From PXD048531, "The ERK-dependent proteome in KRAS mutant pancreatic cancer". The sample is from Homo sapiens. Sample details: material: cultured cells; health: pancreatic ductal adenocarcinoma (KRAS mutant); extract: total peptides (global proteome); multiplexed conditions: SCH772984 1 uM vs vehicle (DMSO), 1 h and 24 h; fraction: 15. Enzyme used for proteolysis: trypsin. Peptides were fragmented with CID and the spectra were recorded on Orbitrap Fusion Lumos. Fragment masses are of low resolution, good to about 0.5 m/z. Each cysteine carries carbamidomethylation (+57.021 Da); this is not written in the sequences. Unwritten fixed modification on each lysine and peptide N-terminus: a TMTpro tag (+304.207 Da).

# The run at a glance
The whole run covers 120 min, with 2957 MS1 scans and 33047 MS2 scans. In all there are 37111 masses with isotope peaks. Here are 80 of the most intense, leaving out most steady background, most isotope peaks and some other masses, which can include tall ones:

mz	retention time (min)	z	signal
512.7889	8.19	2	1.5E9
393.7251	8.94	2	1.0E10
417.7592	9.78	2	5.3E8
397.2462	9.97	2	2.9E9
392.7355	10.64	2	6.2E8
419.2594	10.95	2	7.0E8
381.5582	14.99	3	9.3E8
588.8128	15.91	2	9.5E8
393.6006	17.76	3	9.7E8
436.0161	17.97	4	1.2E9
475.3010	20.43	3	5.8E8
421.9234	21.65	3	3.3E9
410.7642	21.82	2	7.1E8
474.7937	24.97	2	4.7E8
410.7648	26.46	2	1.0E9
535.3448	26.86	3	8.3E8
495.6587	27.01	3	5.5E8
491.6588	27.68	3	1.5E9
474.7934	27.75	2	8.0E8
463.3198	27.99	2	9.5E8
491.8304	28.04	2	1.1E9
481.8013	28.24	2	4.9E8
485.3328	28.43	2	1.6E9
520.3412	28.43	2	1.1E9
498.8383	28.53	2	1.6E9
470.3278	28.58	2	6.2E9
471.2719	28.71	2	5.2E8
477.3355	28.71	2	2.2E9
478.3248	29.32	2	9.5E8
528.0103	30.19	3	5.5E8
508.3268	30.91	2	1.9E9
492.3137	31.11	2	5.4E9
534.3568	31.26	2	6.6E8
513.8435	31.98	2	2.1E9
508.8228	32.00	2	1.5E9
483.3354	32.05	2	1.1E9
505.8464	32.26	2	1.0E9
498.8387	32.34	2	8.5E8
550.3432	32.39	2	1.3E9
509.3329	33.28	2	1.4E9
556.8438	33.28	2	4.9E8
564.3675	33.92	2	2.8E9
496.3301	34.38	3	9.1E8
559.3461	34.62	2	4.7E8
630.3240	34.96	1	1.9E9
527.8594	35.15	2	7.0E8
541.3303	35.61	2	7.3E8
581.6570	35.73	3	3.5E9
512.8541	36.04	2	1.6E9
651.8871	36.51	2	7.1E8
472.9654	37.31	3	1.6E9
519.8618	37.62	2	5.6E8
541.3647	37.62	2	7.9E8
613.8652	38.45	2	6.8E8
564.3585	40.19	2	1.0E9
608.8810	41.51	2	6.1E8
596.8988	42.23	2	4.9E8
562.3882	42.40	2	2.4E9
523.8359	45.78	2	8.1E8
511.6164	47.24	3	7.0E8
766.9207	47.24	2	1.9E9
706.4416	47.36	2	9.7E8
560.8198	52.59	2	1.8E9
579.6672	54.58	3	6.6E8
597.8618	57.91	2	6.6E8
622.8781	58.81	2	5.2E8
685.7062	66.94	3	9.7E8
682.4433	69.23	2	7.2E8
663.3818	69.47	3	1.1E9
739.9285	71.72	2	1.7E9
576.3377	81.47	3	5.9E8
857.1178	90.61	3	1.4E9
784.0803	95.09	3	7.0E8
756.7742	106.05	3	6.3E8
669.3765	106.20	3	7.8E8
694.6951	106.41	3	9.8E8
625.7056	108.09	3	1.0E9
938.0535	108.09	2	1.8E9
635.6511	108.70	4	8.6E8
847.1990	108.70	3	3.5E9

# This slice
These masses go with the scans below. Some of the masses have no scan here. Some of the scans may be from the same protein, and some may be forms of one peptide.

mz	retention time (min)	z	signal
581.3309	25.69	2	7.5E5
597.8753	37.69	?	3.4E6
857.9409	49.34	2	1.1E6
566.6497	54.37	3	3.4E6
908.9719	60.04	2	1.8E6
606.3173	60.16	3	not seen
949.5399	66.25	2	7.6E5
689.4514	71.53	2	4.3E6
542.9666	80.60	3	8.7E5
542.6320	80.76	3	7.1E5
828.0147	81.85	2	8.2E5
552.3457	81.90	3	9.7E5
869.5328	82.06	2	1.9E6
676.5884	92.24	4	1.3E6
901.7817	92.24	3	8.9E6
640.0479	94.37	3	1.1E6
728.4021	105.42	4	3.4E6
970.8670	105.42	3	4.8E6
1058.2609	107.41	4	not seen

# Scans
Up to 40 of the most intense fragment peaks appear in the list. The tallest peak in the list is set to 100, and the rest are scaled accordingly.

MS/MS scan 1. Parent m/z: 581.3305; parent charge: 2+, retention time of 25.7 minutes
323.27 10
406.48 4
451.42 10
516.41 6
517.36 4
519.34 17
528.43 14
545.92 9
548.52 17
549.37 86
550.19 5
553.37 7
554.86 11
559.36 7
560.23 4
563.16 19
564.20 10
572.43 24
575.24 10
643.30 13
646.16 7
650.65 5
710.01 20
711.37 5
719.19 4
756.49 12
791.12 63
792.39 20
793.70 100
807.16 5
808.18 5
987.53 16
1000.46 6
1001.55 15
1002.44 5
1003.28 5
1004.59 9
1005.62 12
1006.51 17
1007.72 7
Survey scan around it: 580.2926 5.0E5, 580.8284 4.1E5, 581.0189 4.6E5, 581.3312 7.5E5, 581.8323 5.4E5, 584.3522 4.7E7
Proposed sequence: TLPGAQDR
Conf.: 0.70
From: Protein ABHD15 (ABHD15, Q6UXT9), if the peptide is right
Annotation: 643.30 -> y6, 756.49 -> y7, 519.34 -> b2, 987.53 -> b7, 572.43 -> prec-H2O++

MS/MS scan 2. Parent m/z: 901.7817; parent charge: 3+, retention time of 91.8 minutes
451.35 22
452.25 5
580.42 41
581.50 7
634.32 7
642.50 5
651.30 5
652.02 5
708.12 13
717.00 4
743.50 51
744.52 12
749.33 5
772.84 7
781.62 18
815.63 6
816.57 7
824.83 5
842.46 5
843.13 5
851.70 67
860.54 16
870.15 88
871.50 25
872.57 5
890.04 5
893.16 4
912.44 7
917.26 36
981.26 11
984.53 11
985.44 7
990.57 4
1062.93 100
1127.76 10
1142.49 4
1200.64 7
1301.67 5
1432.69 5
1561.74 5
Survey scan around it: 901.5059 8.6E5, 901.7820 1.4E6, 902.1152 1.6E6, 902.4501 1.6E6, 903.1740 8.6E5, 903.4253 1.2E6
Proposed sequence: DTLDYSSNTMESALQYEK
Conf.: 0.99
From: Cysteine--tRNA ligase, cytoplasmic (CARS1, P49589)
Annotation: 451.35 -> y1, 580.42 -> y2, 743.50 -> y3, 871.50 -> y4, 984.53 -> y5, 634.32 -> b3, 749.33 -> b4, 912.44 -> b5, 1200.64 -> b8, 1301.67 -> b9, 651.30 -> b9++, 1432.69 -> b10, 717.00 -> b10++, 1561.74 -> b11, 781.62 -> b11++, 824.83 -> b12++, 860.54 -> b13++, 917.26 -> b14++, 981.26 -> b15++, 1062.93 -> b16++, 642.50 -> b9-H2O++, 708.12 -> b10-H2O++, 851.70 -> b13-H2O++, 452.25 -> y1 13C, 581.50 -> y2 13C, 744.52 -> y3 13C, 872.57 -> y4 13C, 985.44 -> y5 13C

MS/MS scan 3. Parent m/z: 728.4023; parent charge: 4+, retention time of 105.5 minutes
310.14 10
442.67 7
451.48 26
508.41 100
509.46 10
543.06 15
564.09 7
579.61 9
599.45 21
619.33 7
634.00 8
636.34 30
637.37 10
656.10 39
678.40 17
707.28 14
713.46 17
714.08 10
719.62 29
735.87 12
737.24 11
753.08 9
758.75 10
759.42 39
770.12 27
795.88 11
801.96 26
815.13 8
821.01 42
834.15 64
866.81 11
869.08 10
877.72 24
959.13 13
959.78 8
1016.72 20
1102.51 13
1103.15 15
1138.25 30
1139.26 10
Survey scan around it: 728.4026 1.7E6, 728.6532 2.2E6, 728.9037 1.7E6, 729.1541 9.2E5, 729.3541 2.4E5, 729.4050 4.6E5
Proposed sequence: IYPHGLVLLDLQSYDGDAQGK
Conf.: 0.99
From: Spermine synthase (SMS, P52788)
Annotation: 451.48 -> y1, 508.41 -> y2, 636.34 -> y3, 707.28 -> y4, 678.40 -> b3, 543.06 -> b7++, 599.45 -> b8++, 656.10 -> b9++, 713.46 -> b10++, 770.12 -> b11++, 834.15 -> b12++, 877.72 -> b13++, 959.13 -> b14++, 1016.72 -> b15++, 1102.51 -> b17++, 1138.25 -> b18++, 619.33 -> y3-NH3, 509.46 -> y2 13C, 637.37 -> y3 13C

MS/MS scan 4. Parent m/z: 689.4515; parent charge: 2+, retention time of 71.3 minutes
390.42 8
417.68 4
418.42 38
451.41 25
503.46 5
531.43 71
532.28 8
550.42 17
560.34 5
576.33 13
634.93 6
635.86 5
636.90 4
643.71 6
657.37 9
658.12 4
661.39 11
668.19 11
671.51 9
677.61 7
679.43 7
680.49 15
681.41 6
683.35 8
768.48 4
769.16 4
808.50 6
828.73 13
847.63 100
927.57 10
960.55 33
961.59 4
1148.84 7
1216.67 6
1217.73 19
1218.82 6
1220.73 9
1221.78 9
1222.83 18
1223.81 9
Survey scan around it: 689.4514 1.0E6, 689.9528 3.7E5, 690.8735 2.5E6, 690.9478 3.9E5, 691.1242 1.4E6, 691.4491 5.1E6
Proposed sequence: LLPAEVK
Conf.: 0.95
From: Protein Wiz (WIZ, O95785)
Annotation: 451.41 -> y1, 550.42 -> y2, 679.43 -> y3, 847.63 -> y5, 960.55 -> y6, 418.42 -> b1, 531.43 -> b2, 828.73 -> b5, 927.57 -> b6, 661.39 -> y3-H2O, 390.42 -> a1, 503.46 -> a2, 671.51 -> a4, 680.49 -> prec-H2O++, 532.28 -> b2 13C, 961.59 -> y6 13C

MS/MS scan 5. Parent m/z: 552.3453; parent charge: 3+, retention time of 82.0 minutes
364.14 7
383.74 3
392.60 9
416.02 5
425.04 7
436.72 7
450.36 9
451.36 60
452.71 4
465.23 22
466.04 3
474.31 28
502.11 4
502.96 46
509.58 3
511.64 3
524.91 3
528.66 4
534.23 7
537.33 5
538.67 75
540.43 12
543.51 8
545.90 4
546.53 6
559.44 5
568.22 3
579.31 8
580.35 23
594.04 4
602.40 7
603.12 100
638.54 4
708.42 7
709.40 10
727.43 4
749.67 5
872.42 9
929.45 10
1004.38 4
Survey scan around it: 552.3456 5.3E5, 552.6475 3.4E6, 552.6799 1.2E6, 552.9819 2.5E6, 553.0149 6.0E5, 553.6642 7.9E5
Proposed sequence: SEITLVGISK
Conf.: 0.99
From: Putative RNA polymerase II subunit B1 CTD phosphatase RPAP2 (RPAP2, Q8IXW5)
Annotation: 451.36 -> y1, 538.67 -> y2, 511.64 -> y7++, 568.22 -> y8++, 392.60 -> b1, 425.04 -> b5++, 474.31 -> b6++, 502.96 -> b7++, 603.12 -> b9++

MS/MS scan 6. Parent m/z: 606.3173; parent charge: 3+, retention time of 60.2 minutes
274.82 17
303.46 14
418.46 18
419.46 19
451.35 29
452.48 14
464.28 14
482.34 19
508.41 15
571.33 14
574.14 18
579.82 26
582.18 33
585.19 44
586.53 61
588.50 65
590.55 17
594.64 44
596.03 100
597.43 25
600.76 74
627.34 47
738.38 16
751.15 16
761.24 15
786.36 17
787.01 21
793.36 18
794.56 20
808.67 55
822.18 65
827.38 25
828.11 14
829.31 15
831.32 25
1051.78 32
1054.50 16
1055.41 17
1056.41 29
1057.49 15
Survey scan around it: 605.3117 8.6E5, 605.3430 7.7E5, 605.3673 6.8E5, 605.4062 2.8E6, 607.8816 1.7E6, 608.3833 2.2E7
Proposed sequence: ALVSQCNLYM(+15.99)AAR
Conf.: 0.90
From: Cysteine--tRNA ligase, cytoplasmic (CARS1, P49589)
Annotation: 464.28 -> y4, 627.34 -> y5, 588.50 -> b3, 482.34 -> b6++, 596.03 -> b8++, 751.15 -> b10++, 822.18 -> b12++, 786.36 -> b11++ or b5-NH3, 600.76 -> prec-H2O+++

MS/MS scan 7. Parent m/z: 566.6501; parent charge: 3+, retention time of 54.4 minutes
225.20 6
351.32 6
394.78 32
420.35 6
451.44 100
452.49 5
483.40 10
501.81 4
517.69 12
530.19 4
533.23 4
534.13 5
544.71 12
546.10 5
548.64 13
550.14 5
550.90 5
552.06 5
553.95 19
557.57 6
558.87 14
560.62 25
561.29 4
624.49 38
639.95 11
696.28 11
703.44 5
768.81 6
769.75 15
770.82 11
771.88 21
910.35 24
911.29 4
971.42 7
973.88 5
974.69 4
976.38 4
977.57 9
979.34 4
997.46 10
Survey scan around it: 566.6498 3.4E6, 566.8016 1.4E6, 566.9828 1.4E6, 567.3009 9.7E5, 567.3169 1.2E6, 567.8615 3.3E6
Proposed sequence: DFEVDSHIK
Conf.: 0.98
From: DENN domain-containing protein 3 (DENND3, A2RUS2)
Annotation: 451.44 -> y1, 351.32 -> y3++, 394.78 -> y4++, 501.81 -> y6++, 639.95 -> y8++, 420.35 -> b1, 696.28 -> b3, 910.35 -> b5, 997.46 -> b6, 624.49 -> b8++, 558.87 -> b7-H2O++, 560.62 -> prec-H2O+++, 911.29 -> b5 13C

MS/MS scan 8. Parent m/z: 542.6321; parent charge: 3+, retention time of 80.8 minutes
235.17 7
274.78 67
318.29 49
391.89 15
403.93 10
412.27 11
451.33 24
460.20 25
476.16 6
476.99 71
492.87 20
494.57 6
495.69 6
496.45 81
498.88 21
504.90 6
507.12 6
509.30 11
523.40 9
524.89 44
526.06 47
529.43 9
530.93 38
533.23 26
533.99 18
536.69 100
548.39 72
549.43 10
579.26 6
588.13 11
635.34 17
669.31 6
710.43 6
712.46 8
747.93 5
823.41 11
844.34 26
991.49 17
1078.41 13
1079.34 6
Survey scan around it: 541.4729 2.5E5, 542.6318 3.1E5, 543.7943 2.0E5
Proposed sequence: GYDGFFSPK
Conf.: 0.99
From: CCR4-NOT transcription complex subunit 6-like (CNOT6L, Q96LI5)
Annotation: 451.33 -> y1, 548.39 -> y2, 274.78 -> y2++, 635.34 -> y3, 318.29 -> y3++, 391.89 -> y4++, 844.34 -> b5, 991.49 -> b6, 496.45 -> b6++, 1078.41 -> b7, 588.13 -> b8++, 507.12 -> b2-H2O, 530.93 -> b7-H2O++, 579.26 -> b8-H2O++, 536.69 -> prec-H2O+++, 549.43 -> y2 13C, 1079.34 -> b7 13C

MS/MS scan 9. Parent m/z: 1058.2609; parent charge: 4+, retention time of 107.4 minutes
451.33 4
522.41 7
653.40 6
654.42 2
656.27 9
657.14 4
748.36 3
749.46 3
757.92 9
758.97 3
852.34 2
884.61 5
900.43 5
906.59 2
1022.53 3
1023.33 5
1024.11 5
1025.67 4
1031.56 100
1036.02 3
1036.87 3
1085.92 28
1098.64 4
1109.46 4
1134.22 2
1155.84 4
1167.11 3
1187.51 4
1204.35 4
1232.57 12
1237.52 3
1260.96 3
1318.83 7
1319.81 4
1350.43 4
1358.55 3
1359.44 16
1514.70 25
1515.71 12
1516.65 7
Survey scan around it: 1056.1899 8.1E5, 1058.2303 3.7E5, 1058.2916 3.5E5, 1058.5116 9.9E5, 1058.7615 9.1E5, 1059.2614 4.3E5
Proposed sequence: CWSSDTYNPVPGVMDGVPSANNYQGGFGTTLMAK
Conf.: 0.90
From: 3-hydroxyisobutyrate dehydrogenase, mitochondrial (HIBADH, P31937)
Annotation: 451.33 -> y1, 522.41 -> y2, 653.40 -> y3, 1025.67 -> y7, 1232.57 -> y21++, 1514.70 -> b10, 757.92 -> b10++, 1085.92 -> b17++, 1134.22 -> b18++, 654.42 -> y3 13C, 1515.71 -> b10 13C

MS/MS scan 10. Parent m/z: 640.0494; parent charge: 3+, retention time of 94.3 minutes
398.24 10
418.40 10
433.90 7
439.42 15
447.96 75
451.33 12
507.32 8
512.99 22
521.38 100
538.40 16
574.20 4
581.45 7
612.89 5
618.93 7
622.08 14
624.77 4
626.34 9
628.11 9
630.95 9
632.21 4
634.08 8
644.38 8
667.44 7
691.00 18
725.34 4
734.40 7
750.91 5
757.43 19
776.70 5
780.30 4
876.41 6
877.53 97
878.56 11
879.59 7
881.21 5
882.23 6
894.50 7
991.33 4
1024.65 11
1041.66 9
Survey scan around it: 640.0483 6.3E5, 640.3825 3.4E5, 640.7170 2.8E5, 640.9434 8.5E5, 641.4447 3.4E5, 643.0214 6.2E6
Proposed sequence: IPEIHFPLESK
Conf.: 0.99
From: DENN domain-containing protein 3 (DENND3, A2RUS2)
Annotation: 451.33 -> y1, 538.40 -> y2, 667.44 -> y3, 877.53 -> y5, 439.42 -> y5++, 1024.65 -> y6, 512.99 -> y6++, 581.45 -> y7++, 750.91 -> y10++, 418.40 -> b1, 644.38 -> b3, 757.43 -> b4, 894.50 -> b5, 447.96 -> b5++, 1041.66 -> b6, 521.38 -> b6++, 691.00 -> b9++, 734.40 -> b10++, 626.34 -> b8++ or b3-H2O, 634.08 -> prec-H2O+++, 878.56 -> y5 13C

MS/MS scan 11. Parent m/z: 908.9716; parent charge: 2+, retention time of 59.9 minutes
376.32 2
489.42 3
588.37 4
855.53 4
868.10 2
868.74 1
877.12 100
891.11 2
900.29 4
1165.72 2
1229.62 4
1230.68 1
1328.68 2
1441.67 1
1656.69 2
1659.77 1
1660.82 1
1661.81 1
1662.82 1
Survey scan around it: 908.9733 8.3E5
Proposed sequence: ALVSQCNLYM(+15.99)AAR
Conf.: 0.90
From: Cysteine--tRNA ligase, cytoplasmic (CARS1, P49589)
Annotation: 1229.62 -> y10, 1328.68 -> y11, 376.32 -> b1, 489.42 -> b2, 588.37 -> b3, 900.29 -> prec-H2O++, 1230.68 -> y10 13C

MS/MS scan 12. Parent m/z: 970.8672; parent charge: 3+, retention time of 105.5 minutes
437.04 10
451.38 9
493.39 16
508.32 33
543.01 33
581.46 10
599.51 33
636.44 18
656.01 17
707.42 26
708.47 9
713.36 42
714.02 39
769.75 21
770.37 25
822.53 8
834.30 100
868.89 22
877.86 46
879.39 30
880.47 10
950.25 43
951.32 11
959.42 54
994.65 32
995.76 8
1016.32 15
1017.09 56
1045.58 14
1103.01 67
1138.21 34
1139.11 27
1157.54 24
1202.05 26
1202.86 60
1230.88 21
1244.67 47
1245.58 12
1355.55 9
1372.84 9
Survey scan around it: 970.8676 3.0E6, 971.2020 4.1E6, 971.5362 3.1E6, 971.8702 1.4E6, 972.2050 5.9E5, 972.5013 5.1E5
Same neutral mass as scan 3, at another charge and at about the same time. The peaks in common include that scan's b14++, b15++, b17++, b18++, y1, y2, y3 and y4.
Proposed sequence: IYPHGLVLLDLQSYDGDAQGK
Conf.: 0.99
From: Spermine synthase (SMS, P52788)
Annotation: 451.38 -> y1, 508.32 -> y2, 636.44 -> y3, 707.42 -> y4, 822.53 -> y5, 879.39 -> y6, 994.65 -> y7, 1157.54 -> y8, 1244.67 -> y9, 1372.84 -> y10, 581.46 -> b2, 437.04 -> b5++, 493.39 -> b6++, 543.01 -> b7++, 599.51 -> b8++, 656.01 -> b9++, 713.36 -> b10++, 770.37 -> b11++, 834.30 -> b12++, 877.86 -> b13++, 959.42 -> b14++, 1016.32 -> b15++, 1103.01 -> b17++, 1138.21 -> b18++, 1202.05 -> b19++, 1230.88 -> b20++, 1355.55 -> y10-NH3, 950.25 -> b14-H2O++, 868.89 -> b13-H2O++ or b13-NH3++, 708.47 -> y4 13C, 880.47 -> y6 13C, 995.76 -> y7 13C, 1245.58 -> y9 13C

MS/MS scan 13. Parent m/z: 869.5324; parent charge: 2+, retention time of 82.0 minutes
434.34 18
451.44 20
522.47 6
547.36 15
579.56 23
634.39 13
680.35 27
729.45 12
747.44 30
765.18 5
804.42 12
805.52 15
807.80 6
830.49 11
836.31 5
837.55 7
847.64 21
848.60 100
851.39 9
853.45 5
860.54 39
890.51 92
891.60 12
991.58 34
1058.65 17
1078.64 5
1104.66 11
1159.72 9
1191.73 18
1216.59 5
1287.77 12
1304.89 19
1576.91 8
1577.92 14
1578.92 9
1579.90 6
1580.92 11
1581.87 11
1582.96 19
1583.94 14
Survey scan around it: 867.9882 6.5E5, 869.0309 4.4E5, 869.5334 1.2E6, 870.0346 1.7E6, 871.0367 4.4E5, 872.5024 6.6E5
Proposed sequence: ELSLTPITGAK
Conf.: 0.99
From: Protein Wiz (WIZ, O95785)
Annotation: 451.44 -> y1, 522.47 -> y2, 579.56 -> y3, 680.35 -> y4, 890.51 -> y6, 991.58 -> y7, 1104.66 -> y8, 1191.73 -> y9, 1304.89 -> y10, 434.34 -> b1, 547.36 -> b2, 634.39 -> b3, 747.44 -> b4, 848.60 -> b5, 1058.65 -> b7, 1159.72 -> b8, 1216.59 -> b9, 1287.77 -> b10, 729.45 -> b4-H2O, 830.49 -> b5-H2O, 860.54 -> prec-H2O++, 891.60 -> y6 13C

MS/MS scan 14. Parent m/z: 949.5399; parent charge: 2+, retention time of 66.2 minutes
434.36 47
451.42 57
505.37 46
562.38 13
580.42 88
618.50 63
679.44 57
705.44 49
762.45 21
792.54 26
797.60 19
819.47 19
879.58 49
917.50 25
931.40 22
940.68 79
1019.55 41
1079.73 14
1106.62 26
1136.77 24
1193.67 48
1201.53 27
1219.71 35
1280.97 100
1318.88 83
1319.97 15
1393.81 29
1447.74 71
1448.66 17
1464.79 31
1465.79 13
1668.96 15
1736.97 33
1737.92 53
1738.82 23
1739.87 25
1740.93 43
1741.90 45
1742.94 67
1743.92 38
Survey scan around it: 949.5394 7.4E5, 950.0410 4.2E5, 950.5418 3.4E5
Proposed sequence: EALSGGEASLVEK
Conf.: 0.99
From: MAP7 domain-containing protein 2 (MAP7D2, Q96T17)
Annotation: 451.42 -> y1, 580.42 -> y2, 679.44 -> y3, 792.54 -> y4, 879.58 -> y5, 1079.73 -> y7, 1136.77 -> y8, 1193.67 -> y9, 1393.81 -> y11, 1464.79 -> y12, 434.36 -> b1, 505.37 -> b2, 618.50 -> b3, 705.44 -> b4, 762.45 -> b5, 819.47 -> b6, 1019.55 -> b8, 1106.62 -> b9, 1219.71 -> b10, 1318.88 -> b11, 1447.74 -> b12, 562.38 -> y2-H2O, 1201.53 -> b10-H2O, 940.68 -> prec-H2O++, 1319.97 -> b11 13C, 1448.66 -> b12 13C, 1465.79 -> y12 13C

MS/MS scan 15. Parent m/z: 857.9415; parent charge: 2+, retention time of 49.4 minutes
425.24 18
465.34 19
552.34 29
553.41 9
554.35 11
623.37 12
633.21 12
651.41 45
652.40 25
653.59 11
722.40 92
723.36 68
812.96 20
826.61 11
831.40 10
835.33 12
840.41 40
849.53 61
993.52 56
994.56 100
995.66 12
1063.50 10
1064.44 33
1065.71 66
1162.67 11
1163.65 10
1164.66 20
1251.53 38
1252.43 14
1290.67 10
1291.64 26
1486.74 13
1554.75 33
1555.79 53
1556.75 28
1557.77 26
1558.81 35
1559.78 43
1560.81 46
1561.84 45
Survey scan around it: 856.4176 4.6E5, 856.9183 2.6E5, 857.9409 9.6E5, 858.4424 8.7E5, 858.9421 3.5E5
Proposed sequence: CSVAPGSVVEYSR
Conf.: 0.99
From: Fucose-1-phosphate guanylyltransferase (FPGT, O14772)
Annotation: 425.24 -> y3, 554.35 -> y4, 993.52 -> y9, 1064.44 -> y10, 1163.65 -> y11, 465.34 -> b1, 552.34 -> b2, 651.41 -> b3, 722.40 -> b4, 1290.67 -> b10, 633.21 -> b3-H2O, 623.37 -> a3, 553.41 -> b2 13C

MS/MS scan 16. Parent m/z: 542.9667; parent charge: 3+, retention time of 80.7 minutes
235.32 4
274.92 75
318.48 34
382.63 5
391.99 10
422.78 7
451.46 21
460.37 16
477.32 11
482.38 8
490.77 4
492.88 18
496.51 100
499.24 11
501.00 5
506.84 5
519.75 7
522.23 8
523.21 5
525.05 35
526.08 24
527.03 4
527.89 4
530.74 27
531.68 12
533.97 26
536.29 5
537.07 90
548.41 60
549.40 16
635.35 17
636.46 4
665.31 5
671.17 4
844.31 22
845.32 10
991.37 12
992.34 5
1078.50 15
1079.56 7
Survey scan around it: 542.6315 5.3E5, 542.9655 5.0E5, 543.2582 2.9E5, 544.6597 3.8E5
Proposed sequence: GYDGFFSPK picked at isotope +1
Conf.: 0.99
From: CCR4-NOT transcription complex subunit 6-like (CNOT6L, Q96LI5)
Annotation: 451.46 -> y1, 548.41 -> y2, 274.92 -> y2++, 635.35 -> y3, 318.48 -> y3++, 391.99 -> y4++, 525.05 -> b2, 844.31 -> b5, 422.78 -> b5++, 991.37 -> b6, 496.51 -> b6++, 1078.50 -> b7, 382.63 -> y4-H2O++, 530.74 -> b7-H2O++, 549.40 -> y2 13C, 636.46 -> y3 13C, 845.32 -> b5 13C, 992.34 -> b6 13C, 1079.56 -> b7 13C

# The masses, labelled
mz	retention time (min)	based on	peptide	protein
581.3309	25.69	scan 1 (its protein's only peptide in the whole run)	TLPGAQDR (uncertain)	ABHD15, if the peptide is right (rests on one peptide)
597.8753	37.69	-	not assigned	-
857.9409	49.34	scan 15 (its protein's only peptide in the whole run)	CSVAPGSVVEYSR	FPGT (rests on one peptide)
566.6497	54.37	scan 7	DFEVDSHIK	DENND3
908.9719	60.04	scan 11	ALVSQCNLYM(+15.99)AAR	CARS1
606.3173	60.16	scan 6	ALVSQCNLYM(+15.99)AAR	CARS1
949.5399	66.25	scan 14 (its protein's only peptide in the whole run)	EALSGGEASLVEK	MAP7D2 (rests on one peptide)
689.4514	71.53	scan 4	LLPAEVK	WIZ
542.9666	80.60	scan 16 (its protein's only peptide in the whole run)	GYDGFFSPK picked at isotope +1	CNOT6L (rests on one peptide)
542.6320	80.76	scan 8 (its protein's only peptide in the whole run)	GYDGFFSPK	CNOT6L (rests on one peptide)
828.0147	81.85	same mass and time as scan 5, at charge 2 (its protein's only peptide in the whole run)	SEITLVGISK	RPAP2 (rests on one peptide)
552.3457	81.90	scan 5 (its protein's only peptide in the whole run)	SEITLVGISK	RPAP2 (rests on one peptide)
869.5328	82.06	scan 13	ELSLTPITGAK	WIZ
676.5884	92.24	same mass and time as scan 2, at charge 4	DTLDYSSNTMESALQYEK	CARS1
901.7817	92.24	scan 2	DTLDYSSNTMESALQYEK	CARS1
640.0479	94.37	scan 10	IPEIHFPLESK	DENND3
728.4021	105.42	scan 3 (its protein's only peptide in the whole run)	IYPHGLVLLDLQSYDGDAQGK	SMS (rests on one peptide)
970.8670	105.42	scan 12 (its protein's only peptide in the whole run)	IYPHGLVLLDLQSYDGDAQGK	SMS (rests on one peptide)
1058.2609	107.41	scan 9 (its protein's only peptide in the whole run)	CWSSDTYNPVPGVMDGVPSANNYQGGFGTTLMAK	HIBADH (rests on one peptide)

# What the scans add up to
- Scans 2, 6 and 11: 2 peptides of Cysteine--tRNA ligase, cytoplasmic (CARS1, P49589). These scans cover residues 440-457 and 520-532 of its 748 residues.
- Scans 4 and 13: 2 peptides of Protein Wiz (WIZ, O95785). These scans cover residues 1333-1343 and 1364-1370 of its 1651 residues.
- Scans 7 and 10: 2 peptides of DENN domain-containing protein 3 (DENND3, A2RUS2). These scans cover residues 138-146 and 518-528 of its 1198 residues.